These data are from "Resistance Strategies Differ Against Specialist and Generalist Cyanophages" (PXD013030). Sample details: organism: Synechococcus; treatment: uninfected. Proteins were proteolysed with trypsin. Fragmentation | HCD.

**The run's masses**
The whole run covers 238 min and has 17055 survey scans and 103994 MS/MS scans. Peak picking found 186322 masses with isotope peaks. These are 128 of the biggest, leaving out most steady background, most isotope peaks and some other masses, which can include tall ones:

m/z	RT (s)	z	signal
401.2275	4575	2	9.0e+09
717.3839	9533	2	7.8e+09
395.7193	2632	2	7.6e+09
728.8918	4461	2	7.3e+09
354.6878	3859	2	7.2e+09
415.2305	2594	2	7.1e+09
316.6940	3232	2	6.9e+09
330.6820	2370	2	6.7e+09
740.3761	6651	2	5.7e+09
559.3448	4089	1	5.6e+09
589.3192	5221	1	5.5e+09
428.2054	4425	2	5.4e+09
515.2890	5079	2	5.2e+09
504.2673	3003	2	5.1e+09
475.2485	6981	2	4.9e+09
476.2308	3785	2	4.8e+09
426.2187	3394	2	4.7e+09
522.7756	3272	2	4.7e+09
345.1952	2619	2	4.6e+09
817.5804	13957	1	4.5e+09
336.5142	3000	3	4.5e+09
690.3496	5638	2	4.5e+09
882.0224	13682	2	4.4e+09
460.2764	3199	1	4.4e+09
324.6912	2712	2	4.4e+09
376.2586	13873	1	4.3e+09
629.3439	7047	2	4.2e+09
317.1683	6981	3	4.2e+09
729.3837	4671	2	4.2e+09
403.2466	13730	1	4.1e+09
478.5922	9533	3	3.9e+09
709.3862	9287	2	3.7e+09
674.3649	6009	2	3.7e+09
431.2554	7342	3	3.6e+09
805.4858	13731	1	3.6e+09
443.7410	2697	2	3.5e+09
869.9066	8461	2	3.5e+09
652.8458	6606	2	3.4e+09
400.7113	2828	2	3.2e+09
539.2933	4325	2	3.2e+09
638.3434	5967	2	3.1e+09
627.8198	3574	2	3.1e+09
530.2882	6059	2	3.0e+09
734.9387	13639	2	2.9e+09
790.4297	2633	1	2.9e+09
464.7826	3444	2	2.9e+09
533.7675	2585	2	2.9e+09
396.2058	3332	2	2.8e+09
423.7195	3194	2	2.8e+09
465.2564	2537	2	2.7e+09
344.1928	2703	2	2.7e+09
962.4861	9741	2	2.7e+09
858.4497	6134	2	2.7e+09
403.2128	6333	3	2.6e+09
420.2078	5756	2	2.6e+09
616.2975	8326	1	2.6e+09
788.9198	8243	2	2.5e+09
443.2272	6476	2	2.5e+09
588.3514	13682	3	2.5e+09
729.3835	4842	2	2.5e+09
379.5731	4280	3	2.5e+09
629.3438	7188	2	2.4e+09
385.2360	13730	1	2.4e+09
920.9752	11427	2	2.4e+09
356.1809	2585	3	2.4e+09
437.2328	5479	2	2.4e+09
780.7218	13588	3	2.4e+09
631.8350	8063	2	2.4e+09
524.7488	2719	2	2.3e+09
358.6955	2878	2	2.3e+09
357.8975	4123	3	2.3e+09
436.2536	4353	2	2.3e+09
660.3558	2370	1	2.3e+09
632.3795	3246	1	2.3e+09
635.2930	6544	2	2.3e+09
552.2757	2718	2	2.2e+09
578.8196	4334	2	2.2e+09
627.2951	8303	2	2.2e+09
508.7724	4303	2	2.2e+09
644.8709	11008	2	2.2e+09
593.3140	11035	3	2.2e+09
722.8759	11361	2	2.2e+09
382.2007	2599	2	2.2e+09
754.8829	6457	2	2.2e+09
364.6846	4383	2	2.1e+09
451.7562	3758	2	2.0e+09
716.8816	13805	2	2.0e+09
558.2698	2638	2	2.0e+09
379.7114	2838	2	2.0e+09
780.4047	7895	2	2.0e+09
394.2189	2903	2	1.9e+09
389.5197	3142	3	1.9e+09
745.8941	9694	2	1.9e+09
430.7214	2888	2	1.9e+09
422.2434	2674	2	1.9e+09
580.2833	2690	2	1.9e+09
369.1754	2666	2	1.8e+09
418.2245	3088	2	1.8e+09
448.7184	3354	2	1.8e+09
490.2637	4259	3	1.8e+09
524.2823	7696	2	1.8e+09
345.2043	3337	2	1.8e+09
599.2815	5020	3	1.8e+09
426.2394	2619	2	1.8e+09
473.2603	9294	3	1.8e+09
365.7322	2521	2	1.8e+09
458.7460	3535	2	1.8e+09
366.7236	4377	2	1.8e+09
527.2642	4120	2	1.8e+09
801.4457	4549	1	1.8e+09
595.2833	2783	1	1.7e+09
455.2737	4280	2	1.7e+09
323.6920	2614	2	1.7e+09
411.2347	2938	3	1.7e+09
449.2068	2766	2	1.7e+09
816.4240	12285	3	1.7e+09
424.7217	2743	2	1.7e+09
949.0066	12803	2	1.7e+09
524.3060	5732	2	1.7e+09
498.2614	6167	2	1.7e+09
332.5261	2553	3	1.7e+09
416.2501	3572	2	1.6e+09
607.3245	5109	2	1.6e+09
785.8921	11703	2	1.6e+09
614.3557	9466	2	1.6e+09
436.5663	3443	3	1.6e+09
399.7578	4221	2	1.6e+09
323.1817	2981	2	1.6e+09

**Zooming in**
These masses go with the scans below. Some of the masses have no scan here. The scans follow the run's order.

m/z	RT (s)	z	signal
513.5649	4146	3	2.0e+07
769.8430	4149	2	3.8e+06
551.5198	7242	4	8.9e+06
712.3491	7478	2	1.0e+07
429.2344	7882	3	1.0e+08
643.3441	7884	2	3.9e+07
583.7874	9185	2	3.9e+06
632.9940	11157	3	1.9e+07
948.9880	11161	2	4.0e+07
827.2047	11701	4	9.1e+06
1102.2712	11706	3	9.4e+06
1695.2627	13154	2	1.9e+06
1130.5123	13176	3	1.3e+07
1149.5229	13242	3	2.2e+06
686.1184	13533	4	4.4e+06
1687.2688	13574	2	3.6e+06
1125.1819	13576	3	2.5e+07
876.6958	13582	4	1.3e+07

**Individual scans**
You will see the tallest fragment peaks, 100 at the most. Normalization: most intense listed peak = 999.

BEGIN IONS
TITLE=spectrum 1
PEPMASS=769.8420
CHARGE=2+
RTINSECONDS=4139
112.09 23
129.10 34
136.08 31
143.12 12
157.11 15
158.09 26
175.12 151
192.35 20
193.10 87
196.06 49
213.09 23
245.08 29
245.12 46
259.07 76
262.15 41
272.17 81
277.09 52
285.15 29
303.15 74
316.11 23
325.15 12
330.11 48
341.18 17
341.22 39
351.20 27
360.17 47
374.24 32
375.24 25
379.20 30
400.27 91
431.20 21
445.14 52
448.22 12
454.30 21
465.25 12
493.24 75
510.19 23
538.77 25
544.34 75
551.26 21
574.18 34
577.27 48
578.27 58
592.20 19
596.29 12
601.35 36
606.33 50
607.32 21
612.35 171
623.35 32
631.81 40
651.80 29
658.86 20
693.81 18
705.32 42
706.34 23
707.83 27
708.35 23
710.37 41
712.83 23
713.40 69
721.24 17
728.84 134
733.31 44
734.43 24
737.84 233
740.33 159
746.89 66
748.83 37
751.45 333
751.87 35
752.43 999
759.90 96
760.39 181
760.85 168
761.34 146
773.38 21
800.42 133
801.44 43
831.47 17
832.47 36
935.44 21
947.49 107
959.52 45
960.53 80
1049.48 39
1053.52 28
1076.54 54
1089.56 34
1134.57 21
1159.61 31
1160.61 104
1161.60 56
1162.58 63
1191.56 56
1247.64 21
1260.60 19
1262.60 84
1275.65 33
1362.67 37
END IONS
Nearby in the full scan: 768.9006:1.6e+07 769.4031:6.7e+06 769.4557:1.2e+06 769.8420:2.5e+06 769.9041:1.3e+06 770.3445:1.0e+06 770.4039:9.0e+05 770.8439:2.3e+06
Interpretation: EM(ox)ADEFSTPDKPR
Confidence in the match: very strong, 99%
Close rivals: none
Annotated peaks: 112.09 [R-NH3 immonium] | 157.11 [y1-H2O] | 158.09 [y1-NH3] | 175.12 [y1] | 213.09 [b2-CH4SO] | 259.07 [b2-H2O] | 272.17 [y2] | 277.09 [b2] | 316.11 [ADE internal] | 330.11 [b3-H2O] | 341.18 [PDK internal] | 400.27 [y3] | 445.14 [b4-H2O] | 465.25 [y8-H2O++] | 538.77 [y9++] | 574.18 [b5-H2O] | 592.20 [b5] | 596.29 [y10++] | 612.35 [y5] | 631.81 [y11++] | 705.32 [y12++] | 713.40 [y6] | 721.24 [b6-H2O] | 737.84 [precursor-CH4SO++] | 761.34 [precursor-NH3++] | 800.42 [y7] | 947.49 [y8] | 1076.54 [y9] | 1191.56 [y10] | 1262.60 [y11]

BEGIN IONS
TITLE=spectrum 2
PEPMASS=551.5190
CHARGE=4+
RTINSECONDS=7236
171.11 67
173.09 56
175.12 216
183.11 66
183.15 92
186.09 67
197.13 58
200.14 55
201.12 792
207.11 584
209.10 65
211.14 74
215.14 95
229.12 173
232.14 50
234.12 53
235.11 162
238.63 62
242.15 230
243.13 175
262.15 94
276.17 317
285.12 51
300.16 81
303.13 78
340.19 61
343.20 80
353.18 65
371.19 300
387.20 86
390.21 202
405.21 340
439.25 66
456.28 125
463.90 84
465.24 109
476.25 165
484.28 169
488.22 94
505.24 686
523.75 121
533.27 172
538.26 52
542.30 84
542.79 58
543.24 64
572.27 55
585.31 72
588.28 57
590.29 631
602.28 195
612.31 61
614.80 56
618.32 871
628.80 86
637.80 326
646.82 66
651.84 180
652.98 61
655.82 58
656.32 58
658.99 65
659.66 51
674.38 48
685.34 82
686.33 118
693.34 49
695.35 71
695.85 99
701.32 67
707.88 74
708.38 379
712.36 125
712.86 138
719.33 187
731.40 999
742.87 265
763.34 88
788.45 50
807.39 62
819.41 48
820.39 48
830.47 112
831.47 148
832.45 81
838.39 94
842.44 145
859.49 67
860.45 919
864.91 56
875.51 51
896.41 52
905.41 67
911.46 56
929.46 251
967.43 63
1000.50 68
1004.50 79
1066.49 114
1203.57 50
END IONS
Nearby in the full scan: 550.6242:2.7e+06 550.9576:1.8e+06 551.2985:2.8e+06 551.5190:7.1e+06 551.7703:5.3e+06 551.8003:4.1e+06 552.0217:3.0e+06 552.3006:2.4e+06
Interpretation: DLEAHGC(cam)LAVHAPLEGGAETR
Confidence in the match: very strong, 99%
Close rivals: none
Annotated peaks: 175.12 [y1] | 186.09 [GGA internal] | 201.12 [a2] | 229.12 [b2] | 238.63 [y4++] | 276.17 [y2] | 300.16 [LEG internal] | 303.13 [b6-H2O++] | 340.19 [PLE internal] | 387.20 [y3-H2O] | 405.21 [y3] | 465.24 [y9++] | 476.25 [y4] | 533.27 [y5] | 590.29 [y6] | 602.28 [b11++] | 637.80 [b12++] | 658.99 [y19+++] | 686.33 [b13++] | 701.32 [y7-H2O] | 719.33 [y7] | 742.87 [b14++] | 807.39 [b15++] | 819.41 [y16++] | 911.46 [y9-H2O] | 929.46 [y9] | 967.43 [b9] | 1000.50 [y10] | 1066.49 [b10] | 1203.57 [b11]
Probable second peptide in the scan: AGIELLDQSR [z=2] - 242.15 [b3] | 262.15 [y2] | 371.19 [b4] | 390.21 [y3] | 484.28 [b5] | 505.24 [y4] | 618.32 [y5] | 731.40 [y6] | 860.45 [y7]

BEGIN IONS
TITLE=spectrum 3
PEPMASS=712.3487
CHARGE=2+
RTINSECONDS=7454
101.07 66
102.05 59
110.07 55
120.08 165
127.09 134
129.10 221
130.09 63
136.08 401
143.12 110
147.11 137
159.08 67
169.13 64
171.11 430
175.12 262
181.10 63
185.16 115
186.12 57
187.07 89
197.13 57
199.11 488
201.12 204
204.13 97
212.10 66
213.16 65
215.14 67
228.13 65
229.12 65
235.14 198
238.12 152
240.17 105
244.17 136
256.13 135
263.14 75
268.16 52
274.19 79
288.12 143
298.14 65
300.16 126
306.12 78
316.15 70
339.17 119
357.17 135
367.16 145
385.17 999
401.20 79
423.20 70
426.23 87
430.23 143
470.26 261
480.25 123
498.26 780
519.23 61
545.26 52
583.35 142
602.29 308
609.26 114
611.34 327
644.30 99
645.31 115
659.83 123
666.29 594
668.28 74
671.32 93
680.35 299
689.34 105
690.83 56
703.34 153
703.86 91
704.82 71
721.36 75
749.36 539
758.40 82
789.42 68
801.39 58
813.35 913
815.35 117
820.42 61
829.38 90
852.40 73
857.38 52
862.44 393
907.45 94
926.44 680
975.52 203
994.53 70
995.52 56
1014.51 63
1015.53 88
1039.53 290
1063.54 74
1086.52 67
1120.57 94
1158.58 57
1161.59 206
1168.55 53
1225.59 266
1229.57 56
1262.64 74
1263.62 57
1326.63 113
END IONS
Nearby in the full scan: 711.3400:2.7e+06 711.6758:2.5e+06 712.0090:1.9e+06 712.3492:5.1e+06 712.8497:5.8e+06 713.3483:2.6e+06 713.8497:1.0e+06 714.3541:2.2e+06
Interpretation: PTGEIIFGGETM(ox)R
Confidence in the match: very strong, 99%
Close rivals: none
Annotated peaks: 102.05 [E immonium] | 120.08 [F immonium] | 159.08 [TG internal] | 171.11 [a2] | 175.12 [y1] | 181.10 [b2-H2O] | 187.07 [GE internal] | 199.11 [b2] | 228.13 [a3] | 238.12 [b3-H2O] | 256.13 [b3] | 288.12 [TGE internal] | 300.16 [GEI internal] | 357.17 [a4] | 367.16 [b4-H2O] | 385.17 [b4] | 401.20 [TGEI internal] | 423.20 [y3] | 470.26 [a5] | 480.25 [b5-H2O] | 498.26 [b5] | 545.26 [y5-CH4SO] | 583.35 [a6] | 602.29 [y6-CH4SO] | 609.26 [y5] | 611.34 [b6] | 666.29 [y6] | 680.35 [precursor-CH4SO++] | 703.34 [precursor-H2O++] | 749.36 [y7-CH4SO] | 813.35 [y7] | 862.44 [y8-CH4SO] | 926.44 [y8] | 975.52 [y9-CH4SO] | 1039.53 [y9] | 1161.59 [y11-CH4SO] | 1225.59 [y11] | 1262.64 [y12-CH4SO] | 1326.63 [y12]

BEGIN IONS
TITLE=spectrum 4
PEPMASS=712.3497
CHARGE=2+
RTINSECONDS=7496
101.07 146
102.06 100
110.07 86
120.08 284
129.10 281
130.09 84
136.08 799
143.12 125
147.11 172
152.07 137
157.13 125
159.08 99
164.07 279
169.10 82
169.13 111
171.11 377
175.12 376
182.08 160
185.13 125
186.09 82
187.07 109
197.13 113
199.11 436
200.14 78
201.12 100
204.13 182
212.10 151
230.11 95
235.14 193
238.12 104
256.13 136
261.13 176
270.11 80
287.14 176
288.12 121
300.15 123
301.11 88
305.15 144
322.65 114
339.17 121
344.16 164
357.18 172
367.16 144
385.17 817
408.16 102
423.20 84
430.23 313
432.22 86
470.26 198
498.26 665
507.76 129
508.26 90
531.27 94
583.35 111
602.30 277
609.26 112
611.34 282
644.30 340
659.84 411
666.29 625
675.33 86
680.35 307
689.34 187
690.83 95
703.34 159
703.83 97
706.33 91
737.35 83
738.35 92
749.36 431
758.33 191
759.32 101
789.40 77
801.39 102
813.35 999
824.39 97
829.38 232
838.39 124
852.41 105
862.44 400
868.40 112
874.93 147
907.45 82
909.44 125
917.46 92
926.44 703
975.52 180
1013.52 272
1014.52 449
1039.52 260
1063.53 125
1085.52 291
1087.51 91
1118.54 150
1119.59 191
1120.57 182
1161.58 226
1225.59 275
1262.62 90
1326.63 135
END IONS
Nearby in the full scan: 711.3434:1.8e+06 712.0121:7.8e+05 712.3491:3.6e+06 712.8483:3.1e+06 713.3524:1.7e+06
The same precursor as scan 3. The peaks in common include scan 3's y3, y5, y6, y7, y8, y9, y11 and y12.
Interpretation: PTGEIIFGGETM(ox)R
Confidence in the match: very strong, 99%
Close rivals: none
Annotated peaks: 102.06 [E immonium] | 120.08 [F immonium] | 171.11 [a2] | 175.12 [y1] | 199.11 [b2] | 238.12 [b3-H2O] | 256.13 [b3] | 300.15 [GEI internal] | 357.18 [a4] | 367.16 [b4-H2O] | 385.17 [b4] | 423.20 [y3] | 470.26 [a5] | 498.26 [b5] | 583.35 [a6] | 609.26 [y5] | 611.34 [b6] | 666.29 [y6] | 680.35 [precursor-CH4SO++] | 703.34 [precursor-H2O++] | 703.83 [precursor-NH3++] | 749.36 [y7-CH4SO] | 813.35 [y7] | 862.44 [y8-CH4SO] | 926.44 [y8] | 975.52 [y9-CH4SO] | 1039.52 [y9] | 1161.58 [y11-CH4SO] | 1225.59 [y11] | 1326.63 [y12]

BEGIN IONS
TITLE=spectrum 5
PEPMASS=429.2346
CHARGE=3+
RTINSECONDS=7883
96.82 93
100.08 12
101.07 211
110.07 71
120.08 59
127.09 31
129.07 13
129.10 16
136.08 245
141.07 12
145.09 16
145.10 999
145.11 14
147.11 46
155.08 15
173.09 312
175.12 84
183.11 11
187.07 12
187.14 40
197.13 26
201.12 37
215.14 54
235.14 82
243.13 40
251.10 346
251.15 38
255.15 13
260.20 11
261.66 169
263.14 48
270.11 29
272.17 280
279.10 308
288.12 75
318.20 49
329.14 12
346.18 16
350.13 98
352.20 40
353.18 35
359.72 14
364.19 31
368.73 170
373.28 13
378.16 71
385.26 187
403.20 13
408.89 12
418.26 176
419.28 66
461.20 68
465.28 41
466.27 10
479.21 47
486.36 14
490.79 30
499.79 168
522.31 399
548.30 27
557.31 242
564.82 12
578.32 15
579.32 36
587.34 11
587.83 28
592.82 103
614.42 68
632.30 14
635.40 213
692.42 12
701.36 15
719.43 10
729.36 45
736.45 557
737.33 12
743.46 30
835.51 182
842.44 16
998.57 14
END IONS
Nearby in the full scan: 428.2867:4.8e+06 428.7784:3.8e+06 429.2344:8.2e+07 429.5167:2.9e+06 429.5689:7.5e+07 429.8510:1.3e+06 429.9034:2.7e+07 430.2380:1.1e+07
Interpretation: TADYVTLHIPR
Confidence in the match: very strong, 99%
Close rivals: none
Annotated peaks: 110.07 [H immonium] | 136.08 [Y immonium] | 145.10 [a2] | 155.08 [b2-H2O] | 173.09 [b2] | 175.12 [y1] | 183.11 [VT-H2O internal] | 187.07 [AD internal] | 187.14 [TL-CO internal] | 197.13 [TL-H2O internal] | 201.12 [VT internal] | 215.14 [TL internal] | 235.14 [YV-CO internal] | 251.10 [DY-CO internal] | 251.15 [LH internal] | 255.15 [y2-NH3] | 261.66 [y4++] | 263.14 [YV internal] | 270.11 [b3-H2O] | 272.17 [y2] | 279.10 [DY internal] | 288.12 [b3] | 318.20 [y5++] | 346.18 [YVT-H2O internal] | 350.13 [ADY internal] | 352.20 [TLH internal] | 359.72 [y6-H2O++] | 364.19 [YVT internal] | 368.73 [y6++] | 378.16 [DYV internal] | 385.26 [y3] | 418.26 [y7++] | 465.28 [TLHI internal] | 479.21 [DYVT internal] | 490.79 [y8-H2O++] | 499.79 [y8++] | 522.31 [y4] | 548.30 [y9-H2O++] | 557.31 [y9++] | 592.82 [y10++] | 635.40 [y5] | 736.45 [y6] | 835.51 [y7]

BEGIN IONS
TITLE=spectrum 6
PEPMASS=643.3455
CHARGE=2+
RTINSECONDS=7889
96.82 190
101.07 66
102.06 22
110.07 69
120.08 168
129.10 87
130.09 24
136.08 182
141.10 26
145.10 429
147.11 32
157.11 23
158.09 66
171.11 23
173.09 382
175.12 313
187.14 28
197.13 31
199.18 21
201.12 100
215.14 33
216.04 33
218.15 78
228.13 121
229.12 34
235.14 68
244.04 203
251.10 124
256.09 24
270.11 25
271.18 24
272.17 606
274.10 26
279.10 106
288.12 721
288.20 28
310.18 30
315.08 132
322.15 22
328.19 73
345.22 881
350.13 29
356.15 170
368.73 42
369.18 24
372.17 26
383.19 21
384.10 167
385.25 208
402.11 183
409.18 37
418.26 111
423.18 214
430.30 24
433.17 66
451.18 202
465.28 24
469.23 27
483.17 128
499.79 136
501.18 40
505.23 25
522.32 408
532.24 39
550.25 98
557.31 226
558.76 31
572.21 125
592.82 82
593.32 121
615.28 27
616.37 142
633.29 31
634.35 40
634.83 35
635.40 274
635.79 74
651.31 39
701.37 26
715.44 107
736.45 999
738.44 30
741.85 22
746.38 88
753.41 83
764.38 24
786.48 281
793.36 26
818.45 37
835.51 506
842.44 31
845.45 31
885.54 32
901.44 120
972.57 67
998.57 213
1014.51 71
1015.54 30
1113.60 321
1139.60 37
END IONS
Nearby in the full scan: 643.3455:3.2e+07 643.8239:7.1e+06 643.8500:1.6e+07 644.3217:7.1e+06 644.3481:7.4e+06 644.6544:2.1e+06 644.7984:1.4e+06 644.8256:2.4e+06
The same neutral mass as scan 5, at another charge and at about the same time. Shared peaks include that scan's y5, y6, y6++, y7, y7++, y8++, y9++ and y10++.
Interpretation: TADYVTLHIPR
Confidence in the match: very strong, 99%
Close rivals: none
Annotated peaks: 110.07 [H immonium] | 136.08 [Y immonium] | 145.10 [a2] | 157.11 [y1-H2O] | 158.09 [y1-NH3] | 173.09 [b2] | 175.12 [y1] | 187.14 [TL-CO internal] | 197.13 [TL-H2O internal] | 201.12 [VT internal] | 215.14 [TL internal] | 251.10 [DY-CO internal] | 270.11 [b3-H2O] | 272.17 [y2] | 279.10 [DY internal] | 288.12 [b3] | 350.13 [ADY internal] | 368.73 [y6++] | 385.25 [y3] | 418.26 [y7++] | 423.18 [a4] | 433.17 [b4-H2O] | 451.18 [b4] | 465.28 [TLHI internal] | 499.79 [y8++] | 522.32 [y4] | 532.24 [b5-H2O] | 550.25 [b5] | 557.31 [y9++] | 592.82 [y10++] | 633.29 [b6-H2O] | 634.35 [precursor-H2O++] | 634.83 [precursor-NH3++] | 635.40 [y5] | 736.45 [y6] | 746.38 [b7-H2O] | 764.38 [b7] | 835.51 [y7] | 901.44 [b8] | 998.57 [y8] | 1014.51 [b9] | 1113.60 [y9]

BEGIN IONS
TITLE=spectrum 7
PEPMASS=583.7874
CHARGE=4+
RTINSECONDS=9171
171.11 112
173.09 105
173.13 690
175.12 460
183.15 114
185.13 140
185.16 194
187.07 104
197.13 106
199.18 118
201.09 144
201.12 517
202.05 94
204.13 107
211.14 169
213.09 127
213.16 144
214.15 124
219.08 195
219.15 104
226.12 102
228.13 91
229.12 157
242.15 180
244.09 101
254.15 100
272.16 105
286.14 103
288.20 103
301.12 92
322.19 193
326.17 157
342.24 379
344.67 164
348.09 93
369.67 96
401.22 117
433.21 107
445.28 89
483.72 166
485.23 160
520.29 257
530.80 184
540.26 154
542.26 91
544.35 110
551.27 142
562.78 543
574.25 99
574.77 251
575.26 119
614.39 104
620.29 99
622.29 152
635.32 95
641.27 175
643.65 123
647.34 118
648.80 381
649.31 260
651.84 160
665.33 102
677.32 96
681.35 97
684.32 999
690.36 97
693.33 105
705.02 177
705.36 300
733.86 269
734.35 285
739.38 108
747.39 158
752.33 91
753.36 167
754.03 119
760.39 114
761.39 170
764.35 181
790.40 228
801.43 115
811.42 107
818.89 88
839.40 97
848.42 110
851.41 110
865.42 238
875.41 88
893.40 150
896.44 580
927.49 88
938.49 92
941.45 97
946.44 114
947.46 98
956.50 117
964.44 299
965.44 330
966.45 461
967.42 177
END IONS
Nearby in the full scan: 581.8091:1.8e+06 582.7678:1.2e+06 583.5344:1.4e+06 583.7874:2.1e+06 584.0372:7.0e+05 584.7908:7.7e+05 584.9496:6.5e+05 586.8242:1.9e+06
Interpretation: AM(ox)LAHPDLVAGDGRFDTELMR picked at isotope +1
Confidence in the match: very strong, 98%
Close rivals: none
Annotated peaks: 175.12 [y1] | 219.08 [b2] | 228.13 [VAG internal] | 244.09 [AGD internal] | 322.19 [LAH internal] | 326.17 [PDL internal] | 433.21 [b8++] | 540.26 [b5] | 562.78 [y9++] | 620.29 [y10++] | 643.65 [y17+++] | 648.80 [y11++] | 684.32 [y12++] | 705.02 [y19+++] | 705.36 [y19+++ isotope] | 733.86 [y13++] | 734.35 [y13++ isotope] | 752.33 [b7] | 754.03 [y20+++] | 764.35 [y6] | 790.40 [y14++] | 839.40 [y15-NH3++] | 865.42 [b8] | 896.44 [y16++]

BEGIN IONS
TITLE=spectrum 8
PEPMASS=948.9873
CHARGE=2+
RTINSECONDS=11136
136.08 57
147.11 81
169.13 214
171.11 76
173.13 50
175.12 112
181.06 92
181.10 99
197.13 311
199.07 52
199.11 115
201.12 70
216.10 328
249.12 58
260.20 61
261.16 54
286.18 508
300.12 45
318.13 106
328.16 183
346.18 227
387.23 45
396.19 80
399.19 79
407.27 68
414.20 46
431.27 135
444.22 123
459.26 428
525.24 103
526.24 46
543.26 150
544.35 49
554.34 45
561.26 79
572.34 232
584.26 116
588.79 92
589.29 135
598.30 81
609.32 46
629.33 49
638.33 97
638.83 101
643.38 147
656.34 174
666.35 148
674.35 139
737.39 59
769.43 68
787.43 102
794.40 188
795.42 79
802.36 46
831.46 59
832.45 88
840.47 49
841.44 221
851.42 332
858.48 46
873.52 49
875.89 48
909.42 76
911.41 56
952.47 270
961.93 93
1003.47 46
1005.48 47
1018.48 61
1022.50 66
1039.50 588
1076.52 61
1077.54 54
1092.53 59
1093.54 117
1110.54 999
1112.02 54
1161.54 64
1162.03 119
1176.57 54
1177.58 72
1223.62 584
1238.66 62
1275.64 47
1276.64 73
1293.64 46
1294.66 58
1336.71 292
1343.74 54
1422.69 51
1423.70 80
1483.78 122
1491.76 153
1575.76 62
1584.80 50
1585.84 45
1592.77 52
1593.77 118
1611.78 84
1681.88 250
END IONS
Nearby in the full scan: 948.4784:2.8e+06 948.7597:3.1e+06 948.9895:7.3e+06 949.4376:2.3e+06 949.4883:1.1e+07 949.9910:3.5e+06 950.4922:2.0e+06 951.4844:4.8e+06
Interpretation: SQPTFLIASTGGAGSDFLK
Confidence in the match: very strong, 99%
Close rivals: none
Annotated peaks: 147.11 [y1] | 171.11 [PT-CO internal] | 181.10 [PT-H2O internal] | 199.07 [b2-NH3] | 199.11 [PT internal] | 216.10 [b2] | 249.12 [TF internal] | 260.20 [y2] | 261.16 [FL internal] | 328.16 [PTF-H2O internal] | 346.18 [PTF internal] | 396.19 [b4-H2O] | 407.27 [y3] | 414.20 [b4] | 459.26 [PTFL internal] | 543.26 [b5-H2O] | 561.26 [b5] | 572.34 [PTFLI internal] | 609.32 [y5] | 643.38 [PTFLIA internal] | 656.34 [b6-H2O] | 666.35 [y6] | 674.35 [b6] | 737.39 [y7] | 769.43 [b7-H2O] | 787.43 [b7] | 794.40 [y8] | 840.47 [b8-H2O] | 841.44 [y17++] | 851.42 [y9] | 952.47 [y10] | 1039.50 [y11] | 1092.53 [y12-H2O] | 1110.54 [y12] | 1223.62 [y13] | 1336.71 [y14] | 1483.78 [y15] | 1681.88 [y17]

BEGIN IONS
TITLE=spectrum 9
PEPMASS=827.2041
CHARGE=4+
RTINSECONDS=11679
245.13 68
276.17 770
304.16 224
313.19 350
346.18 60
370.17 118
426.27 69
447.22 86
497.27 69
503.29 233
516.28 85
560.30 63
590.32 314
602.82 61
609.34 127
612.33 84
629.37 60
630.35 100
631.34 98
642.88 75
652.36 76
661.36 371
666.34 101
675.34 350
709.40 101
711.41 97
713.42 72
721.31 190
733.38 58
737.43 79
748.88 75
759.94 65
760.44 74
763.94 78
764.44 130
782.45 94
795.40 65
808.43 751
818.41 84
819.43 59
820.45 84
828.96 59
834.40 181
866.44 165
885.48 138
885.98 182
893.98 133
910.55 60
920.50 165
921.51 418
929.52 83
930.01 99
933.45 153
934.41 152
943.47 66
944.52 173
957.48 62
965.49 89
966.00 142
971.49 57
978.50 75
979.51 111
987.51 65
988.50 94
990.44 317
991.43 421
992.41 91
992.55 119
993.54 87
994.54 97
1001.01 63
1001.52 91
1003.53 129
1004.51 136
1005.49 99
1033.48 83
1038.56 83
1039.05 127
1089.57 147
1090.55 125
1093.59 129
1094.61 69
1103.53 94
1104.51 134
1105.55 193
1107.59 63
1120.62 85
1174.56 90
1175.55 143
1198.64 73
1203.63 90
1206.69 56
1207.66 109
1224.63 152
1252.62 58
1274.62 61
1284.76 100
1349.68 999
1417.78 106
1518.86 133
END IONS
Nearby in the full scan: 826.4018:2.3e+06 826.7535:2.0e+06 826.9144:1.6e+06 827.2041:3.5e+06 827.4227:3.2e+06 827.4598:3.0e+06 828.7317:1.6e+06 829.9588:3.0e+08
Interpretation: VNVIGEVAKPGVQQVPSNAPLSQAIFASGGITR picked at isotope +1
Confidence in the match: strong, 85%
Close rivals: none
Annotated peaks: 276.17 [y2] | 313.19 [b3] | 370.17 [PSNA internal] | 426.27 [b4] | 497.27 [PLSQA internal] | 503.29 [y5] | 590.32 [y6] | 609.34 [PGVQQV internal] | 612.33 [b6] | 652.36 [y13-NH3++] | 661.36 [y7] | 709.40 [y14++] | 711.41 [b7] | 759.94 [b15++] | 760.44 [b15++ isotope] | 764.44 [b8-H2O] | 782.45 [b8] | 808.43 [y8] | 893.98 [y18++] | 910.55 [b9] | 921.51 [y9] | 944.52 [b19++] | 992.55 [y10] | 1120.62 [y11] | 1207.66 [y12] | 1417.78 [y14] | 1518.86 [b15]

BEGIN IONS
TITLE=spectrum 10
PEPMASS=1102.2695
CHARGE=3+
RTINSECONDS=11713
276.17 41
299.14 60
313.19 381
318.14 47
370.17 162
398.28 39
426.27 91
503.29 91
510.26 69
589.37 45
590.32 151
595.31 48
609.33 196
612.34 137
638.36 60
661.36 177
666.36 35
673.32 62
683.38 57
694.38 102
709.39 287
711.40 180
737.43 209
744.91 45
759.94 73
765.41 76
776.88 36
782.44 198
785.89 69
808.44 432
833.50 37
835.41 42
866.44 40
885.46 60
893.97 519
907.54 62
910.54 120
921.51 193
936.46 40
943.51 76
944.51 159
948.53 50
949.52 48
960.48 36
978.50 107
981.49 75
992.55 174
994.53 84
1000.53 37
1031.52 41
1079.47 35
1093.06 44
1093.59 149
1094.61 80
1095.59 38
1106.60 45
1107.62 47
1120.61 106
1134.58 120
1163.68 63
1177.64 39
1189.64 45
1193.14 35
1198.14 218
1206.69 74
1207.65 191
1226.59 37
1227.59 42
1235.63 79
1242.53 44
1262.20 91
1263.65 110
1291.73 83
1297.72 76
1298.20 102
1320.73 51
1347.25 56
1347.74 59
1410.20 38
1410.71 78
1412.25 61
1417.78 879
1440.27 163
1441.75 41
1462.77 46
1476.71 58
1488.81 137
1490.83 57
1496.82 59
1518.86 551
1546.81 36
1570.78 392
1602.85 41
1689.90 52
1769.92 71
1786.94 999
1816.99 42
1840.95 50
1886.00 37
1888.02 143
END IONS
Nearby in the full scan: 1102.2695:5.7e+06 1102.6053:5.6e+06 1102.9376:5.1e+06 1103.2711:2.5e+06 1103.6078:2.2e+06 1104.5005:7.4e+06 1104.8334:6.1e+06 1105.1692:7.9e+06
Interpretation: VNVIGEVAKPGVQQVPSNAPLSQAIFASGGITR
Confidence in the match: very strong, 99%
Close rivals: none
Annotated peaks: 276.17 [y2] | 299.14 [PSN internal] | 313.19 [b3] | 370.17 [PSNA internal] | 398.28 [a4] | 426.27 [b4] | 503.29 [y5] | 510.26 [PGVQQ internal] | 590.32 [y6] | 595.31 [b6-NH3] | 609.33 [PGVQQV internal] | 612.34 [b6] | 661.36 [y7] | 694.38 [b7-NH3] | 709.39 [y14++] | 711.40 [b7] | 744.91 [y15++] | 759.94 [b15++] | 765.41 [b8-NH3] | 782.44 [b8] | 808.44 [y8] | 885.46 [y18-NH3++] | 893.97 [y18++] | 910.54 [b9] | 921.51 [y9] | 943.51 [y19++] | 944.51 [b19++] | 992.55 [y10] | 1120.61 [y11] | 1163.68 [b12] | 1189.64 [y12-H2O] | 1198.14 [y24++] | 1207.65 [y12] | 1262.20 [y25++] | 1291.73 [b13] | 1297.72 [y26++] | 1320.73 [y13] | 1347.25 [y27++] | 1417.78 [y14] | 1440.27 [y29++] | 1488.81 [y15] | 1496.82 [y30++] | 1518.86 [b15] | 1602.85 [y16] | 1689.90 [y17] | 1769.92 [y18-NH3] | 1786.94 [y18] | 1816.99 [b18] | 1886.00 [y19] | 1888.02 [b19]

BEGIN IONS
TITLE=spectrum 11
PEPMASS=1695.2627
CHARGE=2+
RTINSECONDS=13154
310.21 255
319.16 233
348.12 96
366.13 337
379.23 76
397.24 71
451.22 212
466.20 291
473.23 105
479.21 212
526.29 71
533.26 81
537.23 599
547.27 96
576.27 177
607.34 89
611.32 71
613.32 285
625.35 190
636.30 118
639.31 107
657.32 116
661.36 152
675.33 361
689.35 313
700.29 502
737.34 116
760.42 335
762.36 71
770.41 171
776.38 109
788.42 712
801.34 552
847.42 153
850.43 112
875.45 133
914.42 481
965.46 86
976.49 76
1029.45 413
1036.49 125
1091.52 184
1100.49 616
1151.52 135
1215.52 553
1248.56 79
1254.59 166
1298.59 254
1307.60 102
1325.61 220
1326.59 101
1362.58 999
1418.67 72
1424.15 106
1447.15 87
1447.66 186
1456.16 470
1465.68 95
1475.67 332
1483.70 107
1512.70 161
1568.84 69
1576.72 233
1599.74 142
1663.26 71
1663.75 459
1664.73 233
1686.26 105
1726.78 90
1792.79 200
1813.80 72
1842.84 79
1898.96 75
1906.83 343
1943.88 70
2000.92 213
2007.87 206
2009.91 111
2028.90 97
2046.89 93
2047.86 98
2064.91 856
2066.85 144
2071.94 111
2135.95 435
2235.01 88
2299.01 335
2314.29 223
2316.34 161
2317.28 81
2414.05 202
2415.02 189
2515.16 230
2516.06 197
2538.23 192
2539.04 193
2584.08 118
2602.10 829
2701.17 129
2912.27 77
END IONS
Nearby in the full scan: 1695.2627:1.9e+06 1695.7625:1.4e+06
Interpretation: YSDLPLVSTDYAGTNESTIFDADLTYAM(ox)GDK
Confidence in the match: very strong, 99%
Close rivals: none
Annotated peaks: 310.21 [PLV internal] | 319.16 [y3] | 348.12 [b3-H2O] | 366.13 [b3] | 397.24 [PLVS internal] | 451.22 [a4] | 466.20 [y4] | 479.21 [b4] | 537.23 [y5] | 576.27 [b5] | 613.32 [PLVSTD internal] | 636.30 [y6-CH4SO] | 689.35 [b6] | 700.29 [y6] | 737.34 [y7-CH4SO] | 760.42 [a7] | 770.41 [b7-H2O] | 788.42 [b7] | 801.34 [y7] | 850.43 [y8-CH4SO] | 875.45 [b8] | 914.42 [y8] | 965.46 [y9-CH4SO] | 976.49 [b9] | 1029.45 [y9] | 1036.49 [y10-CH4SO] | 1091.52 [b10] | 1100.49 [y10] | 1151.52 [y11-CH4SO] | 1215.52 [y11] | 1254.59 [b11] | 1298.59 [y12-CH4SO] | 1307.60 [b12-H2O] | 1325.61 [b12] | 1362.58 [y12] | 1447.15 [y27-H2O++] | 1447.66 [y27-NH3++] | 1456.16 [y27++] | 1465.68 [b14-H2O] | 1475.67 [y13] | 1483.70 [b14] | 1512.70 [y28++] | 1576.72 [y14] | 1599.74 [y15-CH4SO] | 1663.26 [precursor-CH4SO++] | 1663.75 [y15] | 1686.26 [precursor-H2O++] | 1726.78 [b16] | 1792.79 [y16] | 1813.80 [b17] | 1842.84 [y17-CH4SO] | 1906.83 [y17] | 1943.88 [y18-CH4SO] | 2000.92 [y19-CH4SO] | 2007.87 [y18] | 2009.91 [b19-H2O] | 2046.89 [y19-H2O] | 2047.86 [y19-NH3] | 2064.91 [y19] | 2071.94 [y20-CH4SO] | 2135.95 [y20] | 2235.01 [y21-CH4SO] | 2299.01 [y21] | 2414.05 [y22] | 2584.08 [y24-H2O] | 2602.10 [y24] | 2701.17 [y25]

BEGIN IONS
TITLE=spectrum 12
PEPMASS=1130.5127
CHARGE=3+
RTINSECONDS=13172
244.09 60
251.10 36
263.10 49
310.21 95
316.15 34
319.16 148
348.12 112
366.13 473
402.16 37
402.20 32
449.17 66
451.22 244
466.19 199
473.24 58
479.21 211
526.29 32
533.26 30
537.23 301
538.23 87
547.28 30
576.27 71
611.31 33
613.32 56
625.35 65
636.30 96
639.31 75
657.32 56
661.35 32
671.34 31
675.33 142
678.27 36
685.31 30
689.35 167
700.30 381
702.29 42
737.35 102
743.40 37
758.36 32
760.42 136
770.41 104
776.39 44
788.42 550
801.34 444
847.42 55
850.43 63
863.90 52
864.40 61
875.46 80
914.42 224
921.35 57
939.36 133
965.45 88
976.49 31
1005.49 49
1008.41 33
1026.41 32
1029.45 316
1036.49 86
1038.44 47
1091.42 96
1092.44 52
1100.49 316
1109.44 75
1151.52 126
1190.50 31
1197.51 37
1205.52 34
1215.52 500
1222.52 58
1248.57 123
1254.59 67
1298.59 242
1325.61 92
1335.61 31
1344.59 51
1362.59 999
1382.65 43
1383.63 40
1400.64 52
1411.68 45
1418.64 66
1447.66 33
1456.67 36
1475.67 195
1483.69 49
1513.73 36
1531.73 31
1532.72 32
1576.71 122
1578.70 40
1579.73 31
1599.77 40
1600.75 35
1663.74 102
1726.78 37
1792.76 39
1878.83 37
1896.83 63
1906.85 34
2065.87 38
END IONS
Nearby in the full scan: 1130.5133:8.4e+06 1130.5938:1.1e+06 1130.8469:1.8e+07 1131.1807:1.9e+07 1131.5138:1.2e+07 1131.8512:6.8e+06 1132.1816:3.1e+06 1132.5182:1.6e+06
Same neutral mass as scan 11, at another charge and at about the same time. The peaks in common include scan 11's y9, y10, y11, y12, y13, y14, y15 and y17.
Interpretation: YSDLPLVSTDYAGTNESTIFDADLTYAM(ox)GDK
Confidence in the match: very strong, 99%
Close rivals: none
Annotated peaks: 244.09 [NE internal] | 251.10 [b2] | 263.10 [FD internal] | 310.21 [PLV internal] | 316.15 [SDL internal] | 319.16 [y3] | 348.12 [b3-H2O] | 366.13 [b3] | 402.16 [GTNE internal] | 402.20 [y4-CH4SO] | 449.17 [y4-NH3] | 451.22 [a4] | 466.19 [y4] | 473.24 [y5-CH4SO] | 479.21 [b4] | 537.23 [y5] | 576.27 [b5] | 613.32 [PLVSTD internal] | 636.30 [y6-CH4SO] | 661.35 [a6] | 671.34 [b6-H2O] | 689.35 [b6] | 700.30 [y6] | 737.35 [y7-CH4SO] | 760.42 [a7] | 770.41 [b7-H2O] | 788.42 [b7] | 801.34 [y7] | 850.43 [y8-CH4SO] | 875.46 [b8] | 914.42 [y8] | 965.45 [y9-CH4SO] | 976.49 [b9] | 1029.45 [y9] | 1036.49 [y10-CH4SO] | 1100.49 [y10] | 1151.52 [y11-CH4SO] | 1197.51 [y11-H2O] | 1215.52 [y11] | 1254.59 [b11] | 1298.59 [y12-CH4SO] | 1325.61 [b12] | 1362.59 [y12] | 1382.65 [b13] | 1447.66 [y27-NH3++] | 1475.67 [y13] | 1483.69 [b14] | 1576.71 [y14] | 1579.73 [b15-H2O] | 1663.74 [y15] | 1726.78 [b16] | 1896.83 [b18-H2O] | 1906.85 [y17]

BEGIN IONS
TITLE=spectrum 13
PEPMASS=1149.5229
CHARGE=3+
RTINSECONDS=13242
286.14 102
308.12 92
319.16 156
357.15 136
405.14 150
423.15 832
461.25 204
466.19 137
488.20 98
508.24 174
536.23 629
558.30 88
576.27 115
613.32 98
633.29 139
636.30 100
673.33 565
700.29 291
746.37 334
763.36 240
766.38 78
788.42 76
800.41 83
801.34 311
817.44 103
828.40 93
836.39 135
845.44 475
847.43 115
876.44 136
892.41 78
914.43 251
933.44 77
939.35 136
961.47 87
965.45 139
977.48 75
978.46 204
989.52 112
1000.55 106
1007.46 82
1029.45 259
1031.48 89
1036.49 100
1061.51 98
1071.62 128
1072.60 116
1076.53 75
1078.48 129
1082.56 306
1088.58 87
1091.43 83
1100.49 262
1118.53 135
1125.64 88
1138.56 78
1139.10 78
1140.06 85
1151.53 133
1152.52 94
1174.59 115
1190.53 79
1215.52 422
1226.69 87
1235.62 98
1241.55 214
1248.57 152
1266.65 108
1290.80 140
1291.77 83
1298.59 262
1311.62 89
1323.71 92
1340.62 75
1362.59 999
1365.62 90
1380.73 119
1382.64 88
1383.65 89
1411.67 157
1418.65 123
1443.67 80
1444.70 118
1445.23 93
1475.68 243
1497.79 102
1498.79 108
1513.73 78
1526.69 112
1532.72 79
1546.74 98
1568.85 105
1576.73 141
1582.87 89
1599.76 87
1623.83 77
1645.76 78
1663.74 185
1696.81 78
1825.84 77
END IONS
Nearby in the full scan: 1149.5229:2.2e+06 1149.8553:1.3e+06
Compared with scan 12, this peptide measures about 57.03 Da heavier. Shared peaks include that scan's y8, y9, y10, y11, y12, y13, y14 and y15. Moved by the same mass: that scan's b2 to 308.12, b3 to 423.15, b4 to 536.23, b5 to 633.29, b6 to 746.37.
Interpretation: (cam)-YSDLPLVSTDYAGTNESTIFDADLTYAM(ox)GDK
Confidence in the match: moderate, 75%
Close rivals: none
Annotated peaks: 308.12 [b2] | 319.16 [y3] | 405.14 [b3-H2O] | 423.15 [b3] | 466.19 [y4] | 508.24 [a4] | 536.23 [b4] | 613.32 [PLVSTD internal] | 633.29 [b5] | 636.30 [y6-CH4SO] | 700.29 [y6] | 746.37 [b6] | 801.34 [y7] | 817.44 [a7] | 845.44 [b7] | 914.43 [y8] | 965.45 [y9-CH4SO] | 1029.45 [y9] | 1036.49 [y10-CH4SO] | 1100.49 [y10] | 1151.53 [y11-CH4SO] | 1215.52 [y11] | 1298.59 [y12-CH4SO] | 1311.62 [b11] | 1362.59 [y12] | 1382.64 [b12] | 1383.65 [b12 isotope] | 1411.67 [y13-CH4SO] | 1475.68 [y13] | 1576.73 [y14] | 1599.76 [y15-CH4SO] | 1663.74 [y15]

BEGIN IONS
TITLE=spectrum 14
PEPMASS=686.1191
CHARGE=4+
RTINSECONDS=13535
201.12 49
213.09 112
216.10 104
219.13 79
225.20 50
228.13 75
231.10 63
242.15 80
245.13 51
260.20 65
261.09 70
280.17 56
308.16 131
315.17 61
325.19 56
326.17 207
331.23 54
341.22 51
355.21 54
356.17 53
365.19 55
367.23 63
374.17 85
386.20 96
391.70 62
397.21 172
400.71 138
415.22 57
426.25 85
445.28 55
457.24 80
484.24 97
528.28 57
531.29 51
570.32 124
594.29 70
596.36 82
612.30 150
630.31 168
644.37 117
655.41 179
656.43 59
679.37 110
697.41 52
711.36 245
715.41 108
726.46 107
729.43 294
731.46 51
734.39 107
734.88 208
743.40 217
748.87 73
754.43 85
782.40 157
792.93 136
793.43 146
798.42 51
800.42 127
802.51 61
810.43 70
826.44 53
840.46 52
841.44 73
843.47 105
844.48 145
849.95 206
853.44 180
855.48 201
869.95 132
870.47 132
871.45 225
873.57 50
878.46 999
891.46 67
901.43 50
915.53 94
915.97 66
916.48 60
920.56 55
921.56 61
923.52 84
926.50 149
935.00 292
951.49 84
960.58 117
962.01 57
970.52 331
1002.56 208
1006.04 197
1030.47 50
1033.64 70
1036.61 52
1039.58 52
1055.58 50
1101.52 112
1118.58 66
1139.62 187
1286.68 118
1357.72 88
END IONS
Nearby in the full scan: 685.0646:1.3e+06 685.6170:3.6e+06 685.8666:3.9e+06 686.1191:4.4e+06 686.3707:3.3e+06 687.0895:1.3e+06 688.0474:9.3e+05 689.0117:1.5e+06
Interpretation: ETLASQVAALGNVQAFHFEAPLNALK picked at isotope +2
Confidence in the match: very strong, 99%
Close rivals: none
Annotated peaks: 213.09 [b2-H2O] | 216.10 [SQ internal] | 228.13 [QV internal] | 231.10 [b2] | 242.15 [VAA internal] | 260.20 [y2] | 315.17 [SQV internal] | 325.19 [PLN internal] | 326.17 [b3-H2O] | 331.23 [y3] | 356.17 [AFH internal] | 386.20 [ASQV internal] | 397.21 [b4-H2O] | 415.22 [b4] | 445.28 [y4] | 484.24 [b5-H2O] | 570.32 [y10++] | 612.30 [b6-H2O] | 630.31 [b6] | 655.41 [y6] | 679.37 [y12++] | 711.36 [b7-H2O] | 726.46 [y7] | 734.39 [y13-H2O++] | 734.88 [y13-NH3++] | 743.40 [y13++] | 782.40 [b8-H2O] | 792.93 [y14++] | 793.43 [y14++ isotope] | 800.42 [b8] | 841.44 [y15-NH3++] | 849.95 [y15++] | 853.44 [b9-H2O] | 855.48 [y8] | 869.95 [y16-NH3++] | 871.45 [b9] | 878.46 [y16++] | 926.50 [y17-NH3++] | 935.00 [y17++] | 962.01 [y18-NH3++] | 970.52 [y18++] | 1002.56 [y9] | 1006.04 [y19++] | 1055.58 [y20++] | 1139.62 [y10] | 1286.68 [y11] | 1357.72 [y12]

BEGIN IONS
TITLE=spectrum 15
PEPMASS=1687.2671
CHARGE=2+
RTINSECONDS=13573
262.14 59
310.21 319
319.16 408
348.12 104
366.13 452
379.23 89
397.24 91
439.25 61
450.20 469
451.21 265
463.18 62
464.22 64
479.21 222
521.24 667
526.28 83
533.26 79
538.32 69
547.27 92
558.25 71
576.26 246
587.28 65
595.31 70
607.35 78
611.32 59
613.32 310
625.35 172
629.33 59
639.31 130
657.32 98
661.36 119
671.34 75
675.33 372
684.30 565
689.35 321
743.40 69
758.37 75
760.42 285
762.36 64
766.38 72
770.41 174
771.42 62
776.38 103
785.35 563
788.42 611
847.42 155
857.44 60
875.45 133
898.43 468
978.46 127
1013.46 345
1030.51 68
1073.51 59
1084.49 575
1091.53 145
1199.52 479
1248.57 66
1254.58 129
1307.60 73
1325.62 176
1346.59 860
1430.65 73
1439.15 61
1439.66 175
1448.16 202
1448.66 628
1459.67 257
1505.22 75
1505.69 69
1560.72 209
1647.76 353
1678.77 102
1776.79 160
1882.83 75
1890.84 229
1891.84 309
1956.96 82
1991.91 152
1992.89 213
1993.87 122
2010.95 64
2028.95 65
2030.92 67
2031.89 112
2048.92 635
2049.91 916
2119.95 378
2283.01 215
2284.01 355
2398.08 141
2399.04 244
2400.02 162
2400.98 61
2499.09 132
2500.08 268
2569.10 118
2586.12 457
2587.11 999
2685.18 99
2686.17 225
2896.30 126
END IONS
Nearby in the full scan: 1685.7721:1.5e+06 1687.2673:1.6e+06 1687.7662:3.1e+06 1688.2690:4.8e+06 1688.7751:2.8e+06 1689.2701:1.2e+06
Relative to scan 11, this peptide measures about 15.99 Da lighter. Recurring here: that scan's b5, b6, b7, b8, b10, b11, b12 and y3. Shifted by that mass: that scan's y4 to 450.20, y5 to 521.24, y6 to 684.30, y7 to 785.35, y8 to 898.43.
Interpretation: YSDLPLVSTDYAGTNESTIFDADLTYAMGDK
Confidence in the match: very strong, 99%
Close rivals: none
Annotated peaks: 262.14 [y2] | 310.21 [PLV internal] | 319.16 [y3] | 348.12 [b3-H2O] | 366.13 [b3] | 397.24 [PLVS internal] | 439.25 [DLPL internal] | 450.20 [y4] | 451.21 [a4] | 479.21 [b4] | 521.24 [y5] | 558.25 [b5-H2O] | 576.26 [b5] | 613.32 [PLVSTD internal] | 661.36 [a6] | 671.34 [b6-H2O] | 684.30 [y6] | 689.35 [b6] | 760.42 [a7] | 770.41 [b7-H2O] | 785.35 [y7] | 788.42 [b7] | 857.44 [b8-H2O] | 875.45 [b8] | 898.43 [y8] | 1013.46 [y9] | 1073.51 [b10-H2O] | 1084.49 [y10] | 1091.53 [b10] | 1199.52 [y11] | 1254.58 [b11] | 1307.60 [b12-H2O] | 1325.62 [b12] | 1346.59 [y12] | 1439.15 [y27-H2O++] | 1439.66 [y27-NH3++] | 1448.16 [y27++] | 1448.66 [y27++ isotope] | 1459.67 [y13] | 1560.72 [y14] | 1647.76 [y15] | 1776.79 [y16] | 1890.84 [y17] | 1891.84 [y17 isotope] | 2031.89 [y19-NH3] | 2048.92 [y19] | 2119.95 [y20] | 2283.01 [y21] | 2284.01 [y21 isotope] | 2499.09 [y23] | 2500.08 [y23 isotope] | 2569.10 [y24-NH3] | 2586.12 [y24] | 2587.11 [y24 isotope] | 2685.18 [y25] | 2686.17 [y25 isotope]

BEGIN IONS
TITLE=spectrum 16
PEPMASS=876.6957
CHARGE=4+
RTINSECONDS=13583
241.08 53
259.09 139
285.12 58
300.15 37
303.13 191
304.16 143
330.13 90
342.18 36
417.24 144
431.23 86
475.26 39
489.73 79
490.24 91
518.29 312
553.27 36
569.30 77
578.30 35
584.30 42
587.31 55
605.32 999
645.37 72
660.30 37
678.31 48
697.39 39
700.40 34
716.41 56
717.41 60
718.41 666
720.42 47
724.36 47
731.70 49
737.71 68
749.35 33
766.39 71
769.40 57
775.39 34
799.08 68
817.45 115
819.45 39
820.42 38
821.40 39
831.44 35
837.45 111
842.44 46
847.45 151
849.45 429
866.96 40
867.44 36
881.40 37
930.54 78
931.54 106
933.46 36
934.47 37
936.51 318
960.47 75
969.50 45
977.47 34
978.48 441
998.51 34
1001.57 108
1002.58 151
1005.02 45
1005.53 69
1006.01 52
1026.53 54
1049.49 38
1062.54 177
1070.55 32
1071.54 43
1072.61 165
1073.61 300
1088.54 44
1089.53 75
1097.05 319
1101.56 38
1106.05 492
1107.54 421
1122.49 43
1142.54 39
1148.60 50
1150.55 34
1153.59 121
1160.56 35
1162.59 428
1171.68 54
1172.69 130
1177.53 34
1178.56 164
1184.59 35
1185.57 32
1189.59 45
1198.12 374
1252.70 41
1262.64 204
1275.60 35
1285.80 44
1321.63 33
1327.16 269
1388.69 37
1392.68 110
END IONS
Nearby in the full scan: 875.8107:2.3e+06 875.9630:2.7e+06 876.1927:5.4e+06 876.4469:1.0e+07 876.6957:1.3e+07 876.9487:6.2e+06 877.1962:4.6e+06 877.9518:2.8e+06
Interpretation: TVATVDHIVPTTSQSRPFADSLAEEMLSTLER picked at isotope +2
Confidence in the match: very strong, 99%
Close rivals: none
Annotated peaks: 241.08 [EE-H2O internal] | 259.09 [EE internal] | 300.15 [PTT internal] | 304.16 [y2] | 330.13 [AEE internal] | 417.24 [y3] | 518.29 [y4] | 605.32 [y5] | 700.40 [y6-H2O] | 718.41 [y6] | 724.36 [b7] | 737.71 [b21+++] | 769.40 [b15++] | 775.39 [b22+++] | 799.08 [b23+++] | 819.45 [b8-H2O] | 831.44 [y7-H2O] | 837.45 [b8] | 847.45 [b16++] | 849.45 [y7] | 936.51 [b9] | 960.47 [y8-H2O] | 969.50 [b18++] | 978.48 [y8] | 1005.02 [b19++] | 1005.53 [b19++ isotope] | 1062.54 [b20++] | 1089.53 [y9-H2O] | 1097.05 [b21-H2O++] | 1106.05 [b21++] | 1107.54 [y9] | 1153.59 [b22-H2O++] | 1160.56 [y10-H2O] | 1162.59 [b22++] | 1178.56 [y10] | 1184.59 [y21++] | 1189.59 [b23-NH3++] | 1198.12 [b23++] | 1262.64 [b24++] | 1327.16 [b25++] | 1392.68 [b26++]

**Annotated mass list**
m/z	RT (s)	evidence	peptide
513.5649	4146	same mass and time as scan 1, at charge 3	EM(ox)ADEFSTPDKPR
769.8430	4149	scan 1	EM(ox)ADEFSTPDKPR
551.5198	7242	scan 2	DLEAHGC(cam)LAVHAPLEGGAETR
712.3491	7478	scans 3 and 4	PTGEIIFGGETM(ox)R
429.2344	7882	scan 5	TADYVTLHIPR
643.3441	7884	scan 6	TADYVTLHIPR
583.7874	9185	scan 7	AM(ox)LAHPDLVAGDGRFDTELMR picked at isotope +1
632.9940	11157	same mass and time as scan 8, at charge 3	SQPTFLIASTGGAGSDFLK
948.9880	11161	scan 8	SQPTFLIASTGGAGSDFLK
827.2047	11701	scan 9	VNVIGEVAKPGVQQVPSNAPLSQAIFASGGITR picked at isotope +1
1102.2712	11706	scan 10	VNVIGEVAKPGVQQVPSNAPLSQAIFASGGITR
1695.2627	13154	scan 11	YSDLPLVSTDYAGTNESTIFDADLTYAM(ox)GDK
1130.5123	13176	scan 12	YSDLPLVSTDYAGTNESTIFDADLTYAM(ox)GDK
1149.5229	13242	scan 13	(cam)-YSDLPLVSTDYAGTNESTIFDADLTYAM(ox)GDK (uncertain)
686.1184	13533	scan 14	ETLASQVAALGNVQAFHFEAPLNALK picked at isotope +2
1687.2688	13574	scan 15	YSDLPLVSTDYAGTNESTIFDADLTYAMGDK
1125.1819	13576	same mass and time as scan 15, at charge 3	YSDLPLVSTDYAGTNESTIFDADLTYAMGDK
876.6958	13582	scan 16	TVATVDHIVPTTSQSRPFADSLAEEMLSTLER picked at isotope +2